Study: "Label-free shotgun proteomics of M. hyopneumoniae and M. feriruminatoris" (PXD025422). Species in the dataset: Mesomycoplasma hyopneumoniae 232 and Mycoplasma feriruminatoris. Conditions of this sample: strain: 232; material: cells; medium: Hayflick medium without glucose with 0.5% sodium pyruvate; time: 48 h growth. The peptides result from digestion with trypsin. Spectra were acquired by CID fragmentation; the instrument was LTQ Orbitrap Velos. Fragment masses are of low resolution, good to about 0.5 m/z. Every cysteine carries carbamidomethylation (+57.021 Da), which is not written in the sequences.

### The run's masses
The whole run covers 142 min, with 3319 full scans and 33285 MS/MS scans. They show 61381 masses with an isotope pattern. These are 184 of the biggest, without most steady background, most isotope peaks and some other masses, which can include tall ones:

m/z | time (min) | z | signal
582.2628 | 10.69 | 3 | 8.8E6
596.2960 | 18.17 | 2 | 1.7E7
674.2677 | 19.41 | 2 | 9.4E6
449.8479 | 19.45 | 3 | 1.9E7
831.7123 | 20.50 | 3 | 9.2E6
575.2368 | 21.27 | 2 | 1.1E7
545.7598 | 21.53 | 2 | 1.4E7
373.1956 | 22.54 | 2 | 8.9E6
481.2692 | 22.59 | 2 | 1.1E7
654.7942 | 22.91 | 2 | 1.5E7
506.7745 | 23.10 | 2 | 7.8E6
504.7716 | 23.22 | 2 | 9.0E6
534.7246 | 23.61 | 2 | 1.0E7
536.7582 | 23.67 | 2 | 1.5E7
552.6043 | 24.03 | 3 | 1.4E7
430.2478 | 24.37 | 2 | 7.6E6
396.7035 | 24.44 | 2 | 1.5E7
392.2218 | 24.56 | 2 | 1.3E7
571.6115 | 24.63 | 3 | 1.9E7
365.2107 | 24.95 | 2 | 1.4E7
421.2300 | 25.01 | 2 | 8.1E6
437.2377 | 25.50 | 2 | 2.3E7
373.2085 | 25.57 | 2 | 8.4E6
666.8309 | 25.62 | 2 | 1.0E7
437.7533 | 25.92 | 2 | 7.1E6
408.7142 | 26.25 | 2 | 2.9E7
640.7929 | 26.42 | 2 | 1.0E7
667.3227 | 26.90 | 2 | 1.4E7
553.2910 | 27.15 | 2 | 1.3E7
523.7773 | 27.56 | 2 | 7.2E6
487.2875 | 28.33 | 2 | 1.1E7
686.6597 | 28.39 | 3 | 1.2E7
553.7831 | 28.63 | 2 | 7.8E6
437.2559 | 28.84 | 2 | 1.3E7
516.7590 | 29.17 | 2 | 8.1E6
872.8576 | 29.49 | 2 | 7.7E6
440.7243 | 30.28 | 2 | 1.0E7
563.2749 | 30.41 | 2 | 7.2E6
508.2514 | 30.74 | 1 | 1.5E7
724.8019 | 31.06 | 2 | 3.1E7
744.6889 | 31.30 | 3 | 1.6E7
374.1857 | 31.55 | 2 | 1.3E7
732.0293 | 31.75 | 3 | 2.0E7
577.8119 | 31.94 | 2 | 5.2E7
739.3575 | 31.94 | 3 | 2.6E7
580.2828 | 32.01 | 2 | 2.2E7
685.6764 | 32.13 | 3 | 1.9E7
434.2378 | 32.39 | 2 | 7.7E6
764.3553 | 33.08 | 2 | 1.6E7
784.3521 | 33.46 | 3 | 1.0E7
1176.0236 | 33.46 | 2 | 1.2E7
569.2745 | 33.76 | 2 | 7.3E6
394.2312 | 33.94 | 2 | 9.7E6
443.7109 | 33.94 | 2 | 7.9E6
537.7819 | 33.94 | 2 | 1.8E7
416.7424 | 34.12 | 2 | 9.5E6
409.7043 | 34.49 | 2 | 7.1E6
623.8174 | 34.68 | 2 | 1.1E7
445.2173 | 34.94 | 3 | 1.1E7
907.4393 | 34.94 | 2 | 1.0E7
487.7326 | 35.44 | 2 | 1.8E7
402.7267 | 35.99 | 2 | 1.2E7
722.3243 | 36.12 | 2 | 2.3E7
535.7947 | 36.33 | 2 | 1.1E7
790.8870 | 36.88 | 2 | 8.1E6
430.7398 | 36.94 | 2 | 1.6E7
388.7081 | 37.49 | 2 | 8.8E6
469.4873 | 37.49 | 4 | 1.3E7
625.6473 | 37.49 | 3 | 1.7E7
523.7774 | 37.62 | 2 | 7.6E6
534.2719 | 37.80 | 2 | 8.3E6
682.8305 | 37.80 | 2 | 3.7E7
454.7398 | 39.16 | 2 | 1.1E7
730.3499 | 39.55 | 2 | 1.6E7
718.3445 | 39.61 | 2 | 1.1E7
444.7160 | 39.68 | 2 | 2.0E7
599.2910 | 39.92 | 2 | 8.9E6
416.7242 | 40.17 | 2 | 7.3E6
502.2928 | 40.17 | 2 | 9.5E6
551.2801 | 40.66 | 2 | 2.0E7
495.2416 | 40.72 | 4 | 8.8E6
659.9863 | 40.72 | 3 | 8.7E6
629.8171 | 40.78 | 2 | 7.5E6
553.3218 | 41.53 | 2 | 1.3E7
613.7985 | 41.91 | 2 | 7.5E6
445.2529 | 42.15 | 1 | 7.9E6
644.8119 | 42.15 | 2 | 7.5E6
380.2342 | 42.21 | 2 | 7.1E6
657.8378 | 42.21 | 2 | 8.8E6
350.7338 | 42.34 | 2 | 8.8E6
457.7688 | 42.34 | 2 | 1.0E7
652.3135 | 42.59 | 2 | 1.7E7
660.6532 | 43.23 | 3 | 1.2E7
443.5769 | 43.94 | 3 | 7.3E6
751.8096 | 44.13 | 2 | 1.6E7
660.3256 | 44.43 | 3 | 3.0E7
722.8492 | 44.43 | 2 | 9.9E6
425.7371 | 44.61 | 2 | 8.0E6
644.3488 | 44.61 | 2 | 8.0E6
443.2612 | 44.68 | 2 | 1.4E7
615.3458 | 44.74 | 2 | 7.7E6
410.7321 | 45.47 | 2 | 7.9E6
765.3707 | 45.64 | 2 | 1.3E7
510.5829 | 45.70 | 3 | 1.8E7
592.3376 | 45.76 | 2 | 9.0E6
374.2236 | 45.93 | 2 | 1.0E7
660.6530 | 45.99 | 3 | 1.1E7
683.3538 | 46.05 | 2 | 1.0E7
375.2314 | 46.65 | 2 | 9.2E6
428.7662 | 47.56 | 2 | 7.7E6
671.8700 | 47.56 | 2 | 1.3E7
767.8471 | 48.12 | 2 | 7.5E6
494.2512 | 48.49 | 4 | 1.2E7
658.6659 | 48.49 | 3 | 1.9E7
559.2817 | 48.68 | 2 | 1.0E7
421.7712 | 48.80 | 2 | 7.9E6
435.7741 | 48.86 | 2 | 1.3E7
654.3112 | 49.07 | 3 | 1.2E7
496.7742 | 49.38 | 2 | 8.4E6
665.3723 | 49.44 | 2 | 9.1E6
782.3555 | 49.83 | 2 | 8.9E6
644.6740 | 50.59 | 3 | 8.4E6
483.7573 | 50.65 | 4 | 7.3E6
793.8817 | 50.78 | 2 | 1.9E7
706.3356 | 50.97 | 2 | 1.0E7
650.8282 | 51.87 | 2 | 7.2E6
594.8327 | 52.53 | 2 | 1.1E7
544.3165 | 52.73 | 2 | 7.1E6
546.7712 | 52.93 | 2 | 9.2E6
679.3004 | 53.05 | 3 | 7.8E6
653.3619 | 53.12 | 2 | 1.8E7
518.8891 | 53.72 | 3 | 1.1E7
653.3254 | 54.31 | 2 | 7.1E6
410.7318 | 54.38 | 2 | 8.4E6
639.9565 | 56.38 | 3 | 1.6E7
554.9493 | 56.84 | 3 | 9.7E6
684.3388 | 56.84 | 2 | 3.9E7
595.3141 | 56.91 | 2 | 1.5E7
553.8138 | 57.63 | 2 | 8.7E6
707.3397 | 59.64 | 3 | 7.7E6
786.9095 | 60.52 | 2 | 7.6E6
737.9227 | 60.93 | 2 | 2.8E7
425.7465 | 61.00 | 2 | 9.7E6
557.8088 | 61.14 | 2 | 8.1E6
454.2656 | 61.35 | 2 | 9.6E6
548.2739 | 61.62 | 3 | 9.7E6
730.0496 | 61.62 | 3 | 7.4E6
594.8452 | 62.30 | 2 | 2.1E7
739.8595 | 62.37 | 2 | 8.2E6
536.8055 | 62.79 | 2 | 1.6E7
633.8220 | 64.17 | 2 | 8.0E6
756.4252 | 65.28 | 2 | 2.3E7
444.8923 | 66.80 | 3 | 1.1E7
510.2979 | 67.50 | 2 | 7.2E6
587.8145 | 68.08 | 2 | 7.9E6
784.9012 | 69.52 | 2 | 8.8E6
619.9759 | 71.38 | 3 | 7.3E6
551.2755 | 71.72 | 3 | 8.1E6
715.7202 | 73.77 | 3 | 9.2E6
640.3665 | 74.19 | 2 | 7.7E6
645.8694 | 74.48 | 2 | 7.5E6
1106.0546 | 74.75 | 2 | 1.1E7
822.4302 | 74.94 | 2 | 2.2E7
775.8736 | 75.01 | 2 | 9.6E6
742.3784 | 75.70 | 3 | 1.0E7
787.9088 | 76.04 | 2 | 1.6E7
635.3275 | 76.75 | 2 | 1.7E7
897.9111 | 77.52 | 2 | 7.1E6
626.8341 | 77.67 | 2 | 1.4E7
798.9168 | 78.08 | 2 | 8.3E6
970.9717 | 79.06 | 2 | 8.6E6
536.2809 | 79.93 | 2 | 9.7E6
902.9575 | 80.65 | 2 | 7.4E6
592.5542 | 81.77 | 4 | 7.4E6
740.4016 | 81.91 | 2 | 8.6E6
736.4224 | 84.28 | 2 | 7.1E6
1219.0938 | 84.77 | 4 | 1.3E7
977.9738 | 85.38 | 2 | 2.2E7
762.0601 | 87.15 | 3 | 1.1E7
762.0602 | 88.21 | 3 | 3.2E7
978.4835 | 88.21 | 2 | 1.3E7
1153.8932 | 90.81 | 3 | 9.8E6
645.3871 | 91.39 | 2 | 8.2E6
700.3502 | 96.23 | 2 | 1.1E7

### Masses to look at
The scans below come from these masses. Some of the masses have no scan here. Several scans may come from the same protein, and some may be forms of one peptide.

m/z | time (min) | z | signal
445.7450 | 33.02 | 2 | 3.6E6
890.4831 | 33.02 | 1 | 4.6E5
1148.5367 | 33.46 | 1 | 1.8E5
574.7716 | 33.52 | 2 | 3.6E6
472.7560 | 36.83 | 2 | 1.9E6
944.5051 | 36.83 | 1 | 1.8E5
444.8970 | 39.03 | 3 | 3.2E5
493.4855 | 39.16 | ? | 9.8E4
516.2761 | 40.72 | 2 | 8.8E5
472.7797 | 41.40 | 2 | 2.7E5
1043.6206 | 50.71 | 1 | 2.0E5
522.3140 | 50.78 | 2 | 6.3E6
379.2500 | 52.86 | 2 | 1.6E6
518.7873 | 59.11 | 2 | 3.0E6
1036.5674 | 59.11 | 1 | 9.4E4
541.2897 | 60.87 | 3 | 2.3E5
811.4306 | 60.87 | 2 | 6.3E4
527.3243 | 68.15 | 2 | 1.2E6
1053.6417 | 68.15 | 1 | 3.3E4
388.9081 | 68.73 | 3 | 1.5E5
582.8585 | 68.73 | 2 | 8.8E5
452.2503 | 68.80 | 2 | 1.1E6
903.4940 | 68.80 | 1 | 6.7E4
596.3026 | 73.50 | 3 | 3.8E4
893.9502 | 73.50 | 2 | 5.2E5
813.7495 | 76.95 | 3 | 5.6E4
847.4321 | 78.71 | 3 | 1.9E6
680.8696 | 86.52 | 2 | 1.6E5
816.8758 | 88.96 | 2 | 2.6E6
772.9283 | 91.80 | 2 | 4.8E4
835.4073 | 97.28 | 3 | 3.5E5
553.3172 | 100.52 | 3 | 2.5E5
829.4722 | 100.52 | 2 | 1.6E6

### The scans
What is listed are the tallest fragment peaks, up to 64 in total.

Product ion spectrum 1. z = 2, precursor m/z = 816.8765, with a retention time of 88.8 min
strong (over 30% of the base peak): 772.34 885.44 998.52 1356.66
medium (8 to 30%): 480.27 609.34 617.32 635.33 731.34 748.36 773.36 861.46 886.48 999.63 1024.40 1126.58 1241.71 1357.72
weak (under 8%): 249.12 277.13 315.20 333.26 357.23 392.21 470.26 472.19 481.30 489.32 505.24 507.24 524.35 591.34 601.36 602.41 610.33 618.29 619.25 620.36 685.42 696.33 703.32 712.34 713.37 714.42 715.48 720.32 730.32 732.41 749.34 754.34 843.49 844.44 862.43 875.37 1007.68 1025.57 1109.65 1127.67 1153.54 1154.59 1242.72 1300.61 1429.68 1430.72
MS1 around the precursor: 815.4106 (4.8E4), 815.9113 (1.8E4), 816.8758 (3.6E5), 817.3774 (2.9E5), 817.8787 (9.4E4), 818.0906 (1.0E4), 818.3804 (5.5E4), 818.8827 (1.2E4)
Marked peaks:
a2: 249.12
b2: 277.13
y3-H2O: 315.20
y3: 333.26
b3: 392.21
y4: 480.27
y4 isotope: 481.30
b4-H2O: 489.32
b4: 507.24
y5-H2O: 591.34
y5: 609.34
y5 isotope: 610.33
b5-H2O: 617.32
b5: 635.33
a6: 720.32
b6-H2O: 730.32
b6-NH3: 731.34
b6-NH3 isotope: 732.41
b6: 748.36
b6 isotope: 749.34
y6-H2O: 754.34
y6: 772.34
y6 isotope: 773.36
b7-H2O: 843.49
b7: 861.46
b7 isotope: 862.43
y7: 885.44
y7 isotope: 886.48
y8: 998.52
y8 isotope: 999.63
b8: 1024.40
b8 isotope: 1025.57
y9-NH3: 1109.65
y9: 1126.58
y9 isotope: 1127.67
b9: 1153.54
b9 isotope: 1154.59
y10: 1241.71
y10 isotope: 1242.72
b10: 1300.61
y11: 1356.66
y11 isotope: 1357.72
b11: 1429.68
b11 isotope: 1430.72
Proposed peptides: {"FEDDQIIYEFEGK": "very high, 99%"}
From: Dihydrolipoyl dehydrogenase (pdhD, Q600F1, Mesomycoplasma hyopneumoniae)

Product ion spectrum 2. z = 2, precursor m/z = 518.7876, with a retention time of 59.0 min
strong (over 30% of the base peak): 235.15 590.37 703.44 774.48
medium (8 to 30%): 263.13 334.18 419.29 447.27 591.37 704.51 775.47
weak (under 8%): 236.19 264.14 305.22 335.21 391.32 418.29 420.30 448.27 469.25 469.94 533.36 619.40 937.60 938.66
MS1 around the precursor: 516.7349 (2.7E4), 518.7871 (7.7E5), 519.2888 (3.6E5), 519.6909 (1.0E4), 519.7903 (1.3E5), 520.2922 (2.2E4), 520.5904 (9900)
Marked peaks:
a2: 235.15
b2: 263.13
y3: 305.22
b3: 334.18
y4: 418.29
a4: 419.29
b4: 447.27
b4 isotope: 448.27
y9++: 469.25
y5: 533.36
y6: 590.37
y6 isotope: 591.37
b6: 619.40
y7: 703.44
y7 isotope: 704.51
y8: 774.48
y8 isotope: 775.47
y9: 937.60
y9 isotope: 938.66
Proposed peptides: {"VYAIGDLSAK": "very high, 99%"}
From: Dihydrolipoyl dehydrogenase (pdhD, Q600F1, Mesomycoplasma hyopneumoniae)

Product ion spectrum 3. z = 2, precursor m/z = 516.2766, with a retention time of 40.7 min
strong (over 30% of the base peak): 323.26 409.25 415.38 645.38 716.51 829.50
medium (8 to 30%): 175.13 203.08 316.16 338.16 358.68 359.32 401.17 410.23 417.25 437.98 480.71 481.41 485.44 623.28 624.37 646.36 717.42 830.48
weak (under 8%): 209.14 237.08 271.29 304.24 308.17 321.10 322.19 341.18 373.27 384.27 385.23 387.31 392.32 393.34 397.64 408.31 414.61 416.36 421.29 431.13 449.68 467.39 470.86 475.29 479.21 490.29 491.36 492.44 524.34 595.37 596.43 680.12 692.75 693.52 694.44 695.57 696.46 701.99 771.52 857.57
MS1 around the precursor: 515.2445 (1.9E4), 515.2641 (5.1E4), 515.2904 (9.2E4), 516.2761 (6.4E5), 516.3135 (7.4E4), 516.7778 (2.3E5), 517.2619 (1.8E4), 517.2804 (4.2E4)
Marked peaks:
y1 or a2: 175.13
b2: 203.08
b3: 316.16
y5++: 323.26
y2: 338.16
y6++: 358.68
b4: 387.31
y3: 409.25
y3 isotope: 410.23
y7++: 415.38
y8++: 480.71
y4-H2O: 490.29
y4-NH3: 491.36
b5: 524.34
a6: 595.37
b6: 623.28
b6 isotope: 624.37
y5: 645.38
y5 isotope: 646.36
b7: 694.44
y6: 716.51
y6 isotope: 717.42
y7: 829.50
y7 isotope: 830.48
b8: 857.57
Proposed peptides: {"AMLAHVAYR": "very high, 99%"}
From: Dihydrolipoyl dehydrogenase (pdhD, Q600F1, Mesomycoplasma hyopneumoniae)

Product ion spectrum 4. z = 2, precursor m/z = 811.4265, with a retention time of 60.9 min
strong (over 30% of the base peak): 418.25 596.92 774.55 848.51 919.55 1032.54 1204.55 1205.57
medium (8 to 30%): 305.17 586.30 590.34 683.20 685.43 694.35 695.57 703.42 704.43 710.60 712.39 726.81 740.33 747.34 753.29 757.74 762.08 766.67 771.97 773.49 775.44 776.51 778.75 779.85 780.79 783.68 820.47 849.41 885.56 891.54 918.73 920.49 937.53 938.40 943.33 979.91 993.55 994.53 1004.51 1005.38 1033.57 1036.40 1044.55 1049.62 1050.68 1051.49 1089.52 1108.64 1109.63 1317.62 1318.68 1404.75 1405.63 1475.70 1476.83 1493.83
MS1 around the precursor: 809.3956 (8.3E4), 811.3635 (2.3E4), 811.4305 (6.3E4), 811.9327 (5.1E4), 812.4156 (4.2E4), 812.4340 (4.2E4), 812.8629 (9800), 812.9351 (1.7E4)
Relative to scan 2, this peptide measures about 585.28 Da heavier. Recurring here: that scan's y3, y4, y6, y7, y8 and y9. Moved by the same mass: scan 2's b2 to 848.51 (b7 here), b3 to 919.55 (b8 here), b4 to 1032.54 (b9 here), b6 to 1204.55 (b11 here).
Marked peaks:
y3: 305.17
y4: 418.25
b5: 586.30
y6: 590.34
y11++: 596.92
b6: 685.43
y7: 703.42
y7 isotope: 704.43
y8: 774.55
b7: 848.51
b7 isotope: 849.41
b8: 919.55
b8 isotope: 920.49
y9: 937.53
b9: 1032.54
b9 isotope: 1033.57
y10: 1036.40
b10: 1089.52
b11: 1204.55
b11 isotope: 1205.57
b12: 1317.62
b12 isotope: 1318.68
b13: 1404.75
b13 isotope: 1405.63
b14: 1475.70
b14 isotope: 1476.83
Proposed peptides: {"TNVDRVYAIGDLSAK": "high, 90%"}
From: Dihydrolipoyl dehydrogenase (pdhD, Q600F1, Mesomycoplasma hyopneumoniae)

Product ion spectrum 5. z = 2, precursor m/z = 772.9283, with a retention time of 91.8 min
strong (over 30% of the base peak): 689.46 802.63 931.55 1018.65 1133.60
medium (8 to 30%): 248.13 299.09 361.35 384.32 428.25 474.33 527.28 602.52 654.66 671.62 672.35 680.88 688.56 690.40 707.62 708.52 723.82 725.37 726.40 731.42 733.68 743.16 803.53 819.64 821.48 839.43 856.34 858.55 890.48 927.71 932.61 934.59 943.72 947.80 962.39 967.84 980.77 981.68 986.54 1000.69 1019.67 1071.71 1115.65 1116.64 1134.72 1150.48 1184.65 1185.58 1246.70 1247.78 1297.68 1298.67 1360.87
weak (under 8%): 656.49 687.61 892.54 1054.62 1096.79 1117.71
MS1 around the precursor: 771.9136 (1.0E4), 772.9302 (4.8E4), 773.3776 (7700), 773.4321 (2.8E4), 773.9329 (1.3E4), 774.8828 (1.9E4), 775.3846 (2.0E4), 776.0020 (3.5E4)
Marked peaks:
y2: 248.13
b3: 299.09
y3: 361.35
a4: 384.32
y4: 474.33
b5: 527.28
y5: 602.52
y12++: 680.88
y6: 689.46
y6 isotope: 690.40
b7-H2O: 725.37
b7-NH3: 726.40
y7: 802.63
y7 isotope: 803.53
b8-NH3: 839.43
b8: 856.34
y8: 931.55
y8 isotope: 932.61
y9: 1018.65
y9 isotope: 1019.67
b10-NH3: 1054.62
y10: 1133.60
y10 isotope: 1134.72
b11: 1184.65
b11 isotope: 1185.58
y11: 1246.70
y11 isotope: 1247.78
b12: 1297.68
b12 isotope: 1298.67
y12: 1360.87
Proposed peptides: {"LANLDSEISQIITK": "very high, 99%"}
From: Dihydrolipoyl dehydrogenase (pdhD, Q600F1, Mesomycoplasma hyopneumoniae)

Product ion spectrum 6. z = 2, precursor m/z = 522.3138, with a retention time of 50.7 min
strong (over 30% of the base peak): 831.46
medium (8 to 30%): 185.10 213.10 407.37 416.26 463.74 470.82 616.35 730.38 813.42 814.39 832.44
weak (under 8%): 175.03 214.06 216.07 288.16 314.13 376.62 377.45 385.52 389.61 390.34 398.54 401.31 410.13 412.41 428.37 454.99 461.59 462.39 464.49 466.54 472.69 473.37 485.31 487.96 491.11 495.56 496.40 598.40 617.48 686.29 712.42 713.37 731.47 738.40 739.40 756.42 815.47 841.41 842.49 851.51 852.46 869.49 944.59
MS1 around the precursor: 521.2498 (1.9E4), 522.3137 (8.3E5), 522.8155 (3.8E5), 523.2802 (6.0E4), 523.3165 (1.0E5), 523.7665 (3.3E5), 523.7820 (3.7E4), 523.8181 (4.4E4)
Marked peaks:
a2: 185.10
b2: 213.10
y2: 288.16
b3: 314.13
y3: 401.31
y7-H2O++: 407.37
y7++: 416.26
y8-H2O++: 463.74
y8++: 472.69
y5: 616.35
y5 isotope: 617.48
y6-H2O: 712.42
y6: 730.38
y6 isotope: 731.47
b7-NH3: 739.40
b7: 756.42
y7-H2O: 813.42
y7-NH3: 814.39
y7-NH3 isotope: 815.47
y7: 831.46
y7 isotope: 832.44
a8: 841.41
b8: 869.49
Proposed peptides: {"VITNTNILR": "very high, 99%"}
From: Dihydrolipoyl dehydrogenase (pdhD, Q600F1, Mesomycoplasma hyopneumoniae)

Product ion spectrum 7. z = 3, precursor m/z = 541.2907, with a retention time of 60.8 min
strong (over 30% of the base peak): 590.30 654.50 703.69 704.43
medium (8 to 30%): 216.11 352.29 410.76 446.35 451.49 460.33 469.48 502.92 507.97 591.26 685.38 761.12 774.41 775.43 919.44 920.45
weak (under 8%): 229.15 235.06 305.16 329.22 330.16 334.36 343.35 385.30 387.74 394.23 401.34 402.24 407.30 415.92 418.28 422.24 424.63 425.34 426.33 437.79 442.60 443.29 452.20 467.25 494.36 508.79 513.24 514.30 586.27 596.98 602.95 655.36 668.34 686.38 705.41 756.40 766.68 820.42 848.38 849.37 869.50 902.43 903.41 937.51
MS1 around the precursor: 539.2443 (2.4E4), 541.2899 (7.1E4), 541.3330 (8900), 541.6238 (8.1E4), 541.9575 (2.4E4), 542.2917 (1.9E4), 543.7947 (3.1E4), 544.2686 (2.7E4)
The same neutral mass as scan 4, at another charge and at about the same time. The peaks in common include that scan's b7, b8, y3, y4, y6, y8, y9 and y11++.
Marked peaks:
b2: 216.11
y3: 305.16
y7++: 352.29
y8++: 387.74
y4: 418.28
b8-H2O++: 451.49
b8++ or y9-H2O++: 460.33
y9++: 469.48
b9-H2O++ or y14+++: 507.97
b5: 586.27
y6: 590.30
y6 isotope: 591.26
y11++: 596.98
b11++: 602.95
y12++: 654.50
b6-NH3: 668.34
b6: 685.38
y13++: 703.69
y14++: 761.12
y8: 774.41
y8 isotope: 775.43
b7: 848.38
b7 isotope: 849.37
b8: 919.44
b8 isotope: 920.45
y9: 937.51
Proposed peptides: {"TNVDRVYAIGDLSAK": "very high, 99%"}
From: Dihydrolipoyl dehydrogenase (pdhD, Q600F1, Mesomycoplasma hyopneumoniae)

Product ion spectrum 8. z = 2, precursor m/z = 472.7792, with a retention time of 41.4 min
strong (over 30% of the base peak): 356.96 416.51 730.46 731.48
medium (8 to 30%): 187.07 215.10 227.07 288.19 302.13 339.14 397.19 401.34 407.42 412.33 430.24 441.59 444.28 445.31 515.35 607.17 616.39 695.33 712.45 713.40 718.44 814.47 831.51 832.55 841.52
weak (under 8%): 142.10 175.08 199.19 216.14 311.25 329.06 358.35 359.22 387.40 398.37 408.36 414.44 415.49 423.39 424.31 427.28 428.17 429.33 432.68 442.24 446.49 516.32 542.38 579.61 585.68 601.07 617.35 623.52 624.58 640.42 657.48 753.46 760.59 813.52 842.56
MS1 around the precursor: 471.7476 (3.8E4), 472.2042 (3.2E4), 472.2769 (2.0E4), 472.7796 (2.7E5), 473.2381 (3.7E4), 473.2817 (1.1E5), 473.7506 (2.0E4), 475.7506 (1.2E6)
Against scan 6, this peptide measures about 99.07 Da lighter. Shared peaks include that scan's y2, y3, y5, y6, y7 and y7++. Shifted by that mass: scan 6's b3 to 215.10 (b2 here), b7 to 657.48 (b6 here).
Marked peaks:
y1: 175.08
a2: 187.07
b2: 215.10
y2: 288.19
b3-H2O: 311.25
y6-H2O++: 356.96
y3: 401.34
y7-H2O++: 407.42
b4-H2O: 412.33
y7++: 416.51
b4: 430.24
y4: 515.35
y5: 616.39
y5 isotope: 617.35
b6-NH3: 640.42
b6: 657.48
y6-H2O: 712.45
y6-NH3: 713.40
y6: 730.46
y6 isotope: 731.48
b7-NH3: 753.46
y7-H2O: 813.52
y7-NH3: 814.47
y7: 831.51
y7 isotope: 832.55
Proposed peptides: {"ITNTNILR": "very high, 99%"}
From: Dihydrolipoyl dehydrogenase (pdhD, Q600F1, Mesomycoplasma hyopneumoniae)

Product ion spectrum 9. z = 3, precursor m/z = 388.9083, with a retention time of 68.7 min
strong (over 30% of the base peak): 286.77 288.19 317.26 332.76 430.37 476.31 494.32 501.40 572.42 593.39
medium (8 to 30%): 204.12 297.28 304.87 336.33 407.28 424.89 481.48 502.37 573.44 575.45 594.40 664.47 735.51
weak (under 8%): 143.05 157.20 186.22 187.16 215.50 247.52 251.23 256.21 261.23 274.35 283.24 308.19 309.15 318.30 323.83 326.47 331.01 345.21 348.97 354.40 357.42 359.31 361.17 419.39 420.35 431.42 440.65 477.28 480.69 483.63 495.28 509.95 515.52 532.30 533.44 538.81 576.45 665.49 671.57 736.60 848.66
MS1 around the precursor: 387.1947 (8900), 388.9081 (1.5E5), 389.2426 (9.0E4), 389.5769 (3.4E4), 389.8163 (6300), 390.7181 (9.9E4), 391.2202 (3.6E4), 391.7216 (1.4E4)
Marked peaks:
y2-H2O: 186.22
y2-NH3: 187.16
y2 or b4++: 204.12
y5++: 251.23
y6++: 286.77
b6-H2O++: 288.19
b6++: 297.28
b3: 308.19
y3: 317.26
b7++: 332.76
y7++: 336.33
b4: 407.28
b9++: 424.89
y4: 430.37
y4 isotope: 431.42
b5-H2O: 476.31
b5-H2O isotope: 477.28
b10++: 481.48
b5: 494.32
b5 isotope: 495.28
y5: 501.40
y5 isotope: 502.37
b11++: 509.95
y6: 572.42
y6 isotope: 573.44
b6-H2O: 575.45
b6-H2O isotope: 576.45
b6: 593.39
b6 isotope: 594.40
b7: 664.47
b7 isotope: 665.49
y7: 671.57
b8: 735.51
b8 isotope: 736.60
b9: 848.66
Proposed peptides: {"HAVVSVAAILGK": "very high, 99%"}
From: Dihydrolipoyl dehydrogenase (pdhD, Q600F1, Mesomycoplasma hyopneumoniae)

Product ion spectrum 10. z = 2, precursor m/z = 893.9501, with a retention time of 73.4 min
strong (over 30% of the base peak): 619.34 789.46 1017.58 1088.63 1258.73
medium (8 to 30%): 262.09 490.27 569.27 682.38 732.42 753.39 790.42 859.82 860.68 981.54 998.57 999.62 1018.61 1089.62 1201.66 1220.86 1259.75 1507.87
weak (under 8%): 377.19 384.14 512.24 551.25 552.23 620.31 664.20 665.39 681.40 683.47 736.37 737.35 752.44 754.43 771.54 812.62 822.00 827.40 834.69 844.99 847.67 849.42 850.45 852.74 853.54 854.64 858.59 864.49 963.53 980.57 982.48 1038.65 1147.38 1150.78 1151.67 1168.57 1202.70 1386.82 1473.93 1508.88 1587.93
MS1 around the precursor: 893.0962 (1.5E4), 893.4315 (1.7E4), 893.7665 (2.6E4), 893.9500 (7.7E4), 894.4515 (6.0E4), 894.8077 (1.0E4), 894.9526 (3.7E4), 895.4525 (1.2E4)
Marked peaks:
y2: 262.09
y3: 377.19
b4-NH3: 384.14
y4: 490.27
b5-NH3: 512.24
b6-NH3: 569.27
y5: 619.34
y5 isotope: 620.31
b7-H2O: 681.40
b7-NH3: 682.38
b7-NH3 isotope: 683.47
y6: 732.42
b8-H2O: 752.44
b8-NH3: 753.39
b8-NH3 isotope: 754.43
y7: 789.46
y7 isotope: 790.42
b10-H2O: 980.57
b10-NH3: 981.54
b10-NH3 isotope: 982.48
b10: 998.57
b10 isotope: 999.62
y9: 1017.58
y9 isotope: 1018.61
b11-NH3: 1038.65
y10: 1088.63
y10 isotope: 1089.62
b12-NH3: 1151.67
b12: 1168.57
y11: 1201.66
y11 isotope: 1202.70
y12: 1258.73
y12 isotope: 1259.75
y13: 1386.82
y14: 1473.93
b15-H2O: 1507.87
y15: 1587.93
Proposed peptides: {"QANSQGLAEVGIELDSR": "very high, 99%"}
From: Dihydrolipoyl dehydrogenase (pdhD, Q600F1, Mesomycoplasma hyopneumoniae)

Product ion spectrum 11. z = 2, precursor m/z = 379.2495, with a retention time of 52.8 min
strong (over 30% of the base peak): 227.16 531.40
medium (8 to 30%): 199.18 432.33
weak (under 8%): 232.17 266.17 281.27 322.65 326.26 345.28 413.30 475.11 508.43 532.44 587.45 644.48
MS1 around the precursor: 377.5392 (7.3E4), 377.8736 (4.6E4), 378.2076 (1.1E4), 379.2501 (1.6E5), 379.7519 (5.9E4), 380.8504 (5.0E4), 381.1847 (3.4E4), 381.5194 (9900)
Marked peaks:
a2: 199.18
b2: 227.16
y2: 232.17
b3: 326.26
y3: 345.28
b4: 413.30
y4: 432.33
b5-H2O: 508.43
y5: 531.40
y5 isotope: 532.44
y6: 644.48
Proposed peptides: {"ILVSIGR": "very high, 99%"}
From: Dihydrolipoyl dehydrogenase (pdhD, Q600F1, Mesomycoplasma hyopneumoniae)

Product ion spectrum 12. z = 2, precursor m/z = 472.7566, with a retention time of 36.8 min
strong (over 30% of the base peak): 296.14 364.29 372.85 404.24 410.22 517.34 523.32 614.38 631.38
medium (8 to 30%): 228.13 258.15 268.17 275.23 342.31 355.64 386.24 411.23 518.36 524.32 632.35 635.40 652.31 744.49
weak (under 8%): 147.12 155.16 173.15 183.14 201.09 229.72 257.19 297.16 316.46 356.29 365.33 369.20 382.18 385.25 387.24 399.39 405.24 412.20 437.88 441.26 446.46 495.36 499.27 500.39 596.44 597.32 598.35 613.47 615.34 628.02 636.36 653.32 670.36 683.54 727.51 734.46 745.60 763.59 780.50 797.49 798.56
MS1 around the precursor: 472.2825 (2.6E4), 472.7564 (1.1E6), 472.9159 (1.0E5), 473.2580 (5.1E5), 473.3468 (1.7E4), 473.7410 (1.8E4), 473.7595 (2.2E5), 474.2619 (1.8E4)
Marked peaks:
y1: 147.12
a2: 173.15
b2-H2O: 183.14
b2: 201.09
y2-H2O: 257.19
y2-NH3: 258.15
y2: 275.23
b3-H2O: 296.14
y6++: 372.85
y3-H2O: 386.24
y3: 404.24
y3 isotope: 405.24
b4-H2O: 410.22
y4-H2O: 499.27
y4-NH3: 500.39
y4: 517.34
y4 isotope: 518.36
b5-H2O: 523.32
y5-NH3: 614.38
y5-NH3 isotope: 615.34
y5: 631.38
y5 isotope: 632.35
b6-H2O: 652.31
b6: 670.36
y6-NH3: 727.51
y6: 744.49
y6 isotope: 745.60
b7-H2O: 780.50
y7-H2O: 797.49
Proposed peptides: {"EAINLEQK": "very high, 98%"}
From: Dihydrolipoyl dehydrogenase (pdhD, Q600F1, Mesomycoplasma hyopneumoniae)

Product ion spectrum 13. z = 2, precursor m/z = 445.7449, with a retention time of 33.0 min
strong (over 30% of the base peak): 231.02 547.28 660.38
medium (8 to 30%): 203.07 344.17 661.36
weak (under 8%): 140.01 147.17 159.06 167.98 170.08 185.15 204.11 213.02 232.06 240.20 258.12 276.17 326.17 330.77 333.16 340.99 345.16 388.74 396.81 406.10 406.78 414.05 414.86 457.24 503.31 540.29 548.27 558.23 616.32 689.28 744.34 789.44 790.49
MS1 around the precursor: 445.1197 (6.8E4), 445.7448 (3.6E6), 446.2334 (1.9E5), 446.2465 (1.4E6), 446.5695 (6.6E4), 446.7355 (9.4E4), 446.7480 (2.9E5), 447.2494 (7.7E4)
Marked peaks:
a2: 203.07
b2: 231.02
b3-H2O: 326.17
y3: 333.16
b3: 344.17
y5: 547.28
y5 isotope: 548.27
y6: 660.38
y6 isotope: 661.36
y7: 789.44
y7 isotope: 790.49
Proposed peptides: {"TELITGEK": "very high, 99%"}
From: Dihydrolipoyl dehydrogenase (pdhD, Q600F1, Mesomycoplasma hyopneumoniae)

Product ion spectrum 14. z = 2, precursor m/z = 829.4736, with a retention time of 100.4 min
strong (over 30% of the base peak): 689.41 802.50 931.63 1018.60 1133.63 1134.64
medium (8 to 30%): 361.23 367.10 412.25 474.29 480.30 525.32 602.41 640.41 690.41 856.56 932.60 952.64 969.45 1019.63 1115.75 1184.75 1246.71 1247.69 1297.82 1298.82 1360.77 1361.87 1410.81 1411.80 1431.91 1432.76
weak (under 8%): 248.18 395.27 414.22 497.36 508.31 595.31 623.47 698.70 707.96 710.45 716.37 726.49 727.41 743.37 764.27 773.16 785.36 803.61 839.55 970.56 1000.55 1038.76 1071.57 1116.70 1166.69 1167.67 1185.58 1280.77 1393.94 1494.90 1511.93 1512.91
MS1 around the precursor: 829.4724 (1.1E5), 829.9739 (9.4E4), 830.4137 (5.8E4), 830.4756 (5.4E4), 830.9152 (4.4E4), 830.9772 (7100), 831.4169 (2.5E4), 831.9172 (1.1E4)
Relative to scan 5, this peptide measures about 113.09 Da heavier. Recurring here: that scan's y5, y6, y7, y8, y9, y10, y11 and y12. Moved by the same mass: scan 5's b3 to 412.25 (b4 here), b5 to 640.41 (b6 here), b8 to 969.45 (b9 here), b11 to 1297.82 (b12 here), b12 to 1410.81 (b13 here).
Marked peaks:
y2: 248.18
y3: 361.23
b4-NH3: 395.27
b4: 412.25
y4: 474.29
a5: 497.36
b5-NH3: 508.31
b5: 525.32
y5: 602.41
b6-NH3: 623.47
b6: 640.41
y6: 689.41
y6 isotope: 690.41
b7-NH3: 710.45
y13++: 716.37
b7: 727.41
y14++: 773.16
y7: 802.50
y7 isotope: 803.61
b8-NH3: 839.55
b8: 856.56
y8: 931.63
y8 isotope: 932.60
b9: 969.45
b9 isotope: 970.56
y9-H2O: 1000.55
y9: 1018.60
y9 isotope: 1019.63
y10: 1133.63
y10 isotope: 1134.64
b11-H2O: 1166.69
b11-NH3: 1167.67
b11: 1184.75
b11 isotope: 1185.58
y11: 1246.71
y11 isotope: 1247.69
b12-NH3: 1280.77
b12: 1297.82
b12 isotope: 1298.82
y12: 1360.77
y12 isotope: 1361.87
b13: 1410.81
b13 isotope: 1411.80
y13: 1431.91
y13 isotope: 1432.76
b14-NH3: 1494.90
b14: 1511.93
b14 isotope: 1512.91
Proposed peptides: {"LLANLDSEISQIITK": "very high, 99%"}
From: Dihydrolipoyl dehydrogenase (pdhD, Q600F1, Mesomycoplasma hyopneumoniae)

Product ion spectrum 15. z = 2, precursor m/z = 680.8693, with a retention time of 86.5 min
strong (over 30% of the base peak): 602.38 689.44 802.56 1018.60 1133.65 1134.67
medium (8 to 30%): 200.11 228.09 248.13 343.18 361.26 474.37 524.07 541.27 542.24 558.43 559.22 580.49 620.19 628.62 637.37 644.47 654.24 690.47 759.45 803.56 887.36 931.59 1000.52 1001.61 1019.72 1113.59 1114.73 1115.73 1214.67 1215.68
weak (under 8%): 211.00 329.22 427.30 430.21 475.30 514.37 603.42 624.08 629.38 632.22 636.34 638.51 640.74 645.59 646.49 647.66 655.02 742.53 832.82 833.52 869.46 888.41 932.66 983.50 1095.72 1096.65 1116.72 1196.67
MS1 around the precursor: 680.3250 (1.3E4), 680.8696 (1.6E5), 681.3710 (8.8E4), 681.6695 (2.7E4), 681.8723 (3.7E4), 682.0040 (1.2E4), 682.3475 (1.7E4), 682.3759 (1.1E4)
Against scan 5, the neutral mass is about 184.12 Da lighter. Recurring here: scan 5's y3, y4, y5, y6, y7, y8, y9 and y10. Shifted by that mass: that scan's b5 to 343.18 (b3 here), b11 to 1000.52 (b9 here), b12 to 1113.59 (b10 here).
Marked peaks:
a2: 200.11
b2-NH3: 211.00
b2: 228.09
y2: 248.13
b3: 343.18
y3: 361.26
b4: 430.21
y4: 474.37
y4 isotope: 475.30
b5-H2O: 541.27
y10-H2O++: 558.43
b5: 559.22
y5: 602.38
y5 isotope: 603.42
y11++: 624.08
b6-H2O: 654.24
y6: 689.44
y6 isotope: 690.47
b7: 759.45
y7: 802.56
y7 isotope: 803.56
b8-H2O: 869.46
b8: 887.36
b8 isotope: 888.41
y8: 931.59
y8 isotope: 932.66
b9-NH3: 983.50
b9: 1000.52
y9: 1018.60
y9 isotope: 1019.72
b10-H2O: 1095.72
b10-NH3: 1096.65
b10: 1113.59
b10 isotope: 1114.73
y10: 1133.65
y10 isotope: 1134.67
b11-H2O: 1196.67
b11: 1214.67
b11 isotope: 1215.68
Proposed peptides: {"NLDSEISQIITK": "very high, 99%"}
From: Dihydrolipoyl dehydrogenase (pdhD, Q600F1, Mesomycoplasma hyopneumoniae)

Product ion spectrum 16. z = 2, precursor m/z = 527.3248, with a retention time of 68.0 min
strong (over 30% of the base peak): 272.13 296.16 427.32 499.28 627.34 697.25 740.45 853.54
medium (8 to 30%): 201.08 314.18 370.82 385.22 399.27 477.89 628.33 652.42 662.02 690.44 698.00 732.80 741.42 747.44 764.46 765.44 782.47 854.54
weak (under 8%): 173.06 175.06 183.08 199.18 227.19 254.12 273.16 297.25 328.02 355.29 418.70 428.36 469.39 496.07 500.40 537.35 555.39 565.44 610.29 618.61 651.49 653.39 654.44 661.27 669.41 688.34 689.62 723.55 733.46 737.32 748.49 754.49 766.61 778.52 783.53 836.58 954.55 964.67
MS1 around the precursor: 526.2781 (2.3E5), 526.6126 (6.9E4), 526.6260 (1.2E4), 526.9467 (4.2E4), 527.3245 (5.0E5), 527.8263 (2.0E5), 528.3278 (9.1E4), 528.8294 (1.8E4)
Marked peaks:
a2: 173.06
y1: 175.06
b2-H2O: 183.08
b2: 201.08
y2-H2O: 254.12
y2: 272.13
b3-H2O: 296.16
b3: 314.18
y6++: 370.82
y3: 385.22
a4: 399.27
b4: 427.32
b4 isotope: 428.36
y8++: 477.89
y4: 499.28
y4 isotope: 500.40
b5-H2O: 537.35
b5: 555.39
y5-NH3: 610.29
y5: 627.34
y5 isotope: 628.33
b6-NH3: 652.42
b6-NH3 isotope: 653.39
b6: 669.41
y6: 740.45
y6 isotope: 741.42
a7: 754.49
b7-H2O: 764.46
b7-NH3: 765.44
b7-NH3 isotope: 766.61
b7: 782.47
b7 isotope: 783.53
y7-NH3: 836.58
y7: 853.54
y7 isotope: 854.54
y8: 954.55
Proposed peptides: {"VTILQNLPR": "very high, 99%"}
From: Dihydrolipoyl dehydrogenase (pdhD, Q600F1, Mesomycoplasma hyopneumoniae)

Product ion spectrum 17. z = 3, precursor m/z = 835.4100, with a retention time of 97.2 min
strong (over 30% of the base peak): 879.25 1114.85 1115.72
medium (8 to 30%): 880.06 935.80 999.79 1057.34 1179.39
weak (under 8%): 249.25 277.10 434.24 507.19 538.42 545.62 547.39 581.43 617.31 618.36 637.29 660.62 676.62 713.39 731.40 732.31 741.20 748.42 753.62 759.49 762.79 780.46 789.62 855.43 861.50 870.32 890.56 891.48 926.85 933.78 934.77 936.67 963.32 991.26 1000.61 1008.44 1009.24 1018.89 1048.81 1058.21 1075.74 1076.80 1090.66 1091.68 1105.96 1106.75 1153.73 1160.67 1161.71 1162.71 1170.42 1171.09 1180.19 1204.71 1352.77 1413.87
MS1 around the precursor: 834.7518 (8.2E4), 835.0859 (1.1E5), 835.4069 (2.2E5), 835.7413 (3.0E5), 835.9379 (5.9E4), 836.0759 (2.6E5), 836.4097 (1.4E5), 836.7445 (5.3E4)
Against scan 1, this peptide measures about 871.47 Da heavier. Shared peaks include that scan's b2, b4 and b6. Shifted by that mass: that scan's y3 to 1204.71 (y11 here).
Marked peaks:
a2: 249.25
b2: 277.10
y4: 434.24
b4: 507.19
y12++: 676.62
b6-NH3: 731.40
y13++: 741.20
b6: 748.42
y7: 789.62
y15++: 879.25
y8: 890.56
y8 isotope: 891.48
y16++: 935.80
y17++: 999.79
y18++: 1057.34
y10: 1075.74
y19++: 1114.85
y20++: 1179.39
y11: 1204.71
Proposed peptides: {"FEDDQIIYEFEGKTELITGEK": "very high, 99%"}
From: Dihydrolipoyl dehydrogenase (pdhD, Q600F1, Mesomycoplasma hyopneumoniae)

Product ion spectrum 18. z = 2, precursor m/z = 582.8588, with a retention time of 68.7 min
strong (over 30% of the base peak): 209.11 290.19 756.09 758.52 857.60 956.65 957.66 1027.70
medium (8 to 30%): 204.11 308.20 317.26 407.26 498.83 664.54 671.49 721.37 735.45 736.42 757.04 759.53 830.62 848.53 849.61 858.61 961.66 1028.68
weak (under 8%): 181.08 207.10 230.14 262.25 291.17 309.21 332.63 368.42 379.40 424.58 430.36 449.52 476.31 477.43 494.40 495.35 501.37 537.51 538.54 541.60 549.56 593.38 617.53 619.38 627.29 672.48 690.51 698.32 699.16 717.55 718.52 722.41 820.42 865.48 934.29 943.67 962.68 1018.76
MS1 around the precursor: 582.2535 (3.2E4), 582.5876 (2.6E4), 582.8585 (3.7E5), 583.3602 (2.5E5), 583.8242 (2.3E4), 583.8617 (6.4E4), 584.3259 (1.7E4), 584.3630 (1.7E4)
The same neutral mass as scan 9, in a different charge state and at about the same time. Shared peaks include that scan's b6, b7, b8, b9, y3, y4, y5 and y7.
Marked peaks:
a2: 181.08
y2: 204.11
b2: 209.11
b3-H2O: 290.19
b3: 308.20
y3: 317.26
b4: 407.26
y4: 430.36
b5-H2O: 476.31
b5: 494.40
y5: 501.37
b6: 593.38
b7: 664.54
y7: 671.49
y7 isotope: 672.48
b8-H2O: 717.55
b8: 735.45
b8 isotope: 736.42
y8: 758.52
y8 isotope: 759.53
b9-H2O: 830.62
b9: 848.53
b9 isotope: 849.61
y9: 857.60
y9 isotope: 858.61
b10-H2O: 943.67
y10: 956.65
y10 isotope: 957.66
b10: 961.66
b10 isotope: 962.68
b11: 1018.76
y11: 1027.70
y11 isotope: 1028.68
Proposed peptides: {"HAVVSVAAILGK": "very high, 99%"}
From: Dihydrolipoyl dehydrogenase (pdhD, Q600F1, Mesomycoplasma hyopneumoniae)

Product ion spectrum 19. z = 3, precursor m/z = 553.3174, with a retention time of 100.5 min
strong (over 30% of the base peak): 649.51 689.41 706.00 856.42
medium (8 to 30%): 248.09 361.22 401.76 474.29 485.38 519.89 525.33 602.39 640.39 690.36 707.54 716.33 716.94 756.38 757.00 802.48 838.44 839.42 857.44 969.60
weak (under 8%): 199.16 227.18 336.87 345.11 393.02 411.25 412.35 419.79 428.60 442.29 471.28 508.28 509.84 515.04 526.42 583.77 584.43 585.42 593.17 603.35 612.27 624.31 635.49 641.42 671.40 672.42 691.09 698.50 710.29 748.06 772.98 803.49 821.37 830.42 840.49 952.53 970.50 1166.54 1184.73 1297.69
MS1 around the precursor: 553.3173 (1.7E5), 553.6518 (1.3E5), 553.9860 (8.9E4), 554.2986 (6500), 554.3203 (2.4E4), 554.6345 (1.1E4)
The same neutral mass as scan 14, in a different charge state and at about the same time. Recurring here: that scan's y2, y3, y4, y5, y6, y7, y13++ and y14++.
Marked peaks:
a2: 199.16
b2: 227.18
y2: 248.09
y3: 361.22
y7++: 401.76
b4: 412.35
b8-H2O++: 419.79
y4: 474.29
b9++: 485.38
b5-NH3: 508.28
y9++: 509.84
b10-H2O++: 519.89
b5: 525.33
b5 isotope: 526.42
b11-H2O++: 583.77
y5: 602.39
y5 isotope: 603.35
b6: 640.39
b6 isotope: 641.42
b12++: 649.51
y6-H2O: 671.40
y6: 689.41
y6 isotope: 690.36
b13++: 706.00
y13-H2O++: 707.54
y13++: 716.33
b14++: 756.38
y14++: 772.98
y7: 802.48
y7 isotope: 803.49
b8-H2O: 838.44
b8-NH3: 839.42
b8-NH3 isotope: 840.49
b8: 856.42
b8 isotope: 857.44
b9-NH3: 952.53
b9: 969.60
b9 isotope: 970.50
b11: 1184.73
b12: 1297.69
Proposed peptides: {"LLANLDSEISQIITK": "very high, 99%"}
From: Dihydrolipoyl dehydrogenase (pdhD, Q600F1, Mesomycoplasma hyopneumoniae)

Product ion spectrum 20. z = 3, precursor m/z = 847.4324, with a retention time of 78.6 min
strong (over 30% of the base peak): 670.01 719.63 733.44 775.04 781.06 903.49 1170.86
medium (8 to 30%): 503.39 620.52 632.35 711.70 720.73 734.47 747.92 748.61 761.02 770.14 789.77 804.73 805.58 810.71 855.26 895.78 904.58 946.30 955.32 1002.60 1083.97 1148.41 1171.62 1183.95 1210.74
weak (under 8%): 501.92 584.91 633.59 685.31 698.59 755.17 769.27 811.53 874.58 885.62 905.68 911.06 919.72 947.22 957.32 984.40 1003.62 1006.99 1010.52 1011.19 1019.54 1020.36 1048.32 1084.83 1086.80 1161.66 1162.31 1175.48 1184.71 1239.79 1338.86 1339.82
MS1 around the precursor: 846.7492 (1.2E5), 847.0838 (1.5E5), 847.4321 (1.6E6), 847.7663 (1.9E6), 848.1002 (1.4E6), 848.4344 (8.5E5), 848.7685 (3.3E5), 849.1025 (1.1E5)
Marked peaks:
y9++: 501.92
y4: 503.39
y5: 632.35
b13-H2O++: 711.70
y6: 733.44
y6 isotope: 734.47
b14-H2O++: 761.02
b14++: 770.14
y21+++: 781.06
b15-H2O++: 810.71
b17-H2O++: 895.78
y8: 903.49
b18-H2O++: 946.30
b18++: 955.32
y9: 1002.60
y9 isotope: 1003.62
b19++: 1019.54
b20++: 1083.97
y19++: 1086.80
b21++: 1148.41
y21-H2O++: 1161.66
y21++: 1170.86
b22++: 1183.95
Proposed peptides: {"TVPACVYTHPEIAVVGLTEEQAR": "very high, 99%"}
From: Dihydrolipoyl dehydrogenase (pdhD, Q600F1, Mesomycoplasma hyopneumoniae)

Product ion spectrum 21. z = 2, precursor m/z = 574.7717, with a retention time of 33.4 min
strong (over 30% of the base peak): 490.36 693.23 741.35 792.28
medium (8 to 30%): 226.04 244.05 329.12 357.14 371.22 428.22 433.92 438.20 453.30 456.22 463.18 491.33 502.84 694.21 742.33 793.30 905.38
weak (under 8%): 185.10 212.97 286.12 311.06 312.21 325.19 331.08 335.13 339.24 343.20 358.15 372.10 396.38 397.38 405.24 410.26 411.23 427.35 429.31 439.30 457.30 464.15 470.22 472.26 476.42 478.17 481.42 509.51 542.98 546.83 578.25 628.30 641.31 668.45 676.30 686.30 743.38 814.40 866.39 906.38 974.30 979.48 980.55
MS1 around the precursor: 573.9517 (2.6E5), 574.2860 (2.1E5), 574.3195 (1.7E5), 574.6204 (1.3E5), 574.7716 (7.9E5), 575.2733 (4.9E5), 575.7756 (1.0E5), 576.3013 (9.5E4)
Marked peaks:
b3-H2O: 226.04
b3: 244.05
a4: 329.12
y2: 335.13
b4-H2O: 339.24
b4: 357.14
b4 isotope: 358.15
a5: 428.22
b5-H2O: 438.20
b5-H2O isotope: 439.30
y7++: 453.30
b5: 456.22
b5 isotope: 457.30
y3: 463.18
y3 isotope: 464.15
y8++: 502.84
y4: 578.25
b7: 686.30
y5: 693.23
y5 isotope: 694.21
y6: 792.28
y6 isotope: 793.30
b8: 814.40
y7: 905.38
y7 isotope: 906.38
b9: 974.30
Proposed peptides: {"GSVIVDDQCR": "very high, 99%"}
From: Dihydrolipoyl dehydrogenase (pdhD, Q600F1, Mesomycoplasma hyopneumoniae)

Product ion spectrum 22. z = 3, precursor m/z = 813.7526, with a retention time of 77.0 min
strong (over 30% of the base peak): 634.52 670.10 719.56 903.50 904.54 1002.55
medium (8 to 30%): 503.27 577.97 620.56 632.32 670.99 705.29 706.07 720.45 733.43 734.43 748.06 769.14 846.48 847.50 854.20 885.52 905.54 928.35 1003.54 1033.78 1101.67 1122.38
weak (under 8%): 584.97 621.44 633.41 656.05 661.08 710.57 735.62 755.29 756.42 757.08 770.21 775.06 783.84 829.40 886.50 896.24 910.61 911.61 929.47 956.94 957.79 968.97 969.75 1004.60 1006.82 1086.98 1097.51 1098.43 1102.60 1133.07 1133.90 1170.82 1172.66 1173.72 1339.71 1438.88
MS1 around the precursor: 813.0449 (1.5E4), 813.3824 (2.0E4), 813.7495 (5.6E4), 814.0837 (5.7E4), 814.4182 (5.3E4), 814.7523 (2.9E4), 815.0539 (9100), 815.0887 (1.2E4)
Compared with scan 20, this peptide measures about 101.04 Da lighter. Shared peaks include that scan's y4, y5, y6, y8, y9 and y21++. Shifted by that mass, divided by the ion's charge: scan 20's b14++ to 719.56 (b13++ here), b19++ to 968.97 (b18++ here), b20++ to 1033.78 (b19++ here), b21++ to 1097.51 (b20++ here), b22++ to 1133.07 (b21++ here).
Marked peaks:
y4: 503.27
b10++ or y11-H2O++: 577.97
y5: 632.32
y5 isotope: 633.41
b11++: 634.52
b12++: 670.10
b13++: 719.56
y6: 733.43
y6 isotope: 734.43
b14++: 769.14
y7-NH3: 829.40
y7: 846.48
y7 isotope: 847.50
b16++: 854.20
y8-H2O: 885.52
y8: 903.50
b8: 928.35
b8 isotope: 929.47
y17++: 956.94
b18++: 968.97
y9: 1002.55
y9 isotope: 1003.54
b19++: 1033.78
b20++: 1097.51
y10: 1101.67
y10 isotope: 1102.60
y20++: 1122.38
b21++: 1133.07
y21++: 1170.82
y11: 1172.66
y11 isotope: 1173.72
Proposed peptides: {"VPACVYTHPEIAVVGLTEEQAR": "very high, 99%"}
From: Dihydrolipoyl dehydrogenase (pdhD, Q600F1, Mesomycoplasma hyopneumoniae)

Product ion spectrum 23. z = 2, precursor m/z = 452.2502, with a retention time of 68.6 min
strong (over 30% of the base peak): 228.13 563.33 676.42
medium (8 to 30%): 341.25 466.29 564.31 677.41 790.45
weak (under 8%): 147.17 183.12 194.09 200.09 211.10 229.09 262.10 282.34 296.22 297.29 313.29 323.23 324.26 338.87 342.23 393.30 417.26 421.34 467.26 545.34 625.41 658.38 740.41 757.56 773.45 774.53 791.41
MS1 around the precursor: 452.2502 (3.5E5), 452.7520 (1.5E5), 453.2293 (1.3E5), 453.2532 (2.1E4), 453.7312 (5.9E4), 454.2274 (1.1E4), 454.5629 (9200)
Marked peaks:
y1: 147.17
a2: 200.09
b2-NH3: 211.10
b2: 228.13
a3: 313.29
b3-H2O: 323.23
y6++: 338.87
b3: 341.25
b4-NH3: 421.34
y4: 466.29
y4 isotope: 467.26
y5-H2O: 545.34
y5: 563.33
y5 isotope: 564.31
y6: 676.42
y6 isotope: 677.41
y7-NH3: 773.45
y7-NH3 isotope: 774.53
y7: 790.45
y7 isotope: 791.41
Proposed peptides: {"LNLPGFDK": "very high, 99%"}
From: Dihydrolipoyl dehydrogenase (pdhD, Q600F1, Mesomycoplasma hyopneumoniae)

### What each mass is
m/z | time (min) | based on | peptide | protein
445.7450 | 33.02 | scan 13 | TELITGEK | pdhD
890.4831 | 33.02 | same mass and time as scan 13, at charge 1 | TELITGEK | pdhD
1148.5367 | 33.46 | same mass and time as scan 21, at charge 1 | GSVIVDDQCR | pdhD
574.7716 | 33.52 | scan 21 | GSVIVDDQCR | pdhD
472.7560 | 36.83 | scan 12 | EAINLEQK | pdhD
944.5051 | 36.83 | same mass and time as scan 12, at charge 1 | EAINLEQK | pdhD
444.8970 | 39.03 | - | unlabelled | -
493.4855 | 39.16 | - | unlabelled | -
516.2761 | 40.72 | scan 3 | AMLAHVAYR | pdhD
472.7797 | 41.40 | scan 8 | ITNTNILR | pdhD
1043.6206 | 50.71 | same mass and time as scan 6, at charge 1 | VITNTNILR | pdhD
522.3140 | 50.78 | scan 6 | VITNTNILR | pdhD
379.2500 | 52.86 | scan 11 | ILVSIGR | pdhD
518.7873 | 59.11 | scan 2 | VYAIGDLSAK | pdhD
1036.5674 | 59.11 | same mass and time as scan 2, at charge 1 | VYAIGDLSAK | pdhD
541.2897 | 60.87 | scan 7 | TNVDRVYAIGDLSAK | pdhD
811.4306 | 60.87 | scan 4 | TNVDRVYAIGDLSAK | pdhD
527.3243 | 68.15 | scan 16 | VTILQNLPR | pdhD
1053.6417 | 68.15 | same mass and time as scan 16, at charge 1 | VTILQNLPR | pdhD
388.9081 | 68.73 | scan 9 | HAVVSVAAILGK | pdhD
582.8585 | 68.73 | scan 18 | HAVVSVAAILGK | pdhD
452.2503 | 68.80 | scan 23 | LNLPGFDK | pdhD
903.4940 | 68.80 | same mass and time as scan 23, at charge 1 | LNLPGFDK | pdhD
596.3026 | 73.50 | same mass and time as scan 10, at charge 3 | QANSQGLAEVGIELDSR | pdhD
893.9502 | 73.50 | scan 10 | QANSQGLAEVGIELDSR | pdhD
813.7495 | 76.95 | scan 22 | VPACVYTHPEIAVVGLTEEQAR | pdhD
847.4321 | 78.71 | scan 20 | TVPACVYTHPEIAVVGLTEEQAR | pdhD
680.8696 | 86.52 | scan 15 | NLDSEISQIITK | pdhD
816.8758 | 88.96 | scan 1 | FEDDQIIYEFEGK | pdhD
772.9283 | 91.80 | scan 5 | LANLDSEISQIITK | pdhD
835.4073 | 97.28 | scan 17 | FEDDQIIYEFEGKTELITGEK | pdhD
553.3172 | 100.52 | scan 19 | LLANLDSEISQIITK | pdhD
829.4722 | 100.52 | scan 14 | LLANLDSEISQIITK | pdhD

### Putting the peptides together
- Scans 1, 2, 3, 4, 5, 6, 7, 8, 9, 10, 11, 12, 13, 14, 15, 16, 17, 18, 19, 20, 21, 22 and 23: 20 peptides of Dihydrolipoyl dehydrogenase (pdhD, Q600F1, Mesomycoplasma hyopneumoniae). These scans cover residues 302-309, 321-328, 355-378, 387-486 and 494-516 of its 615 residues.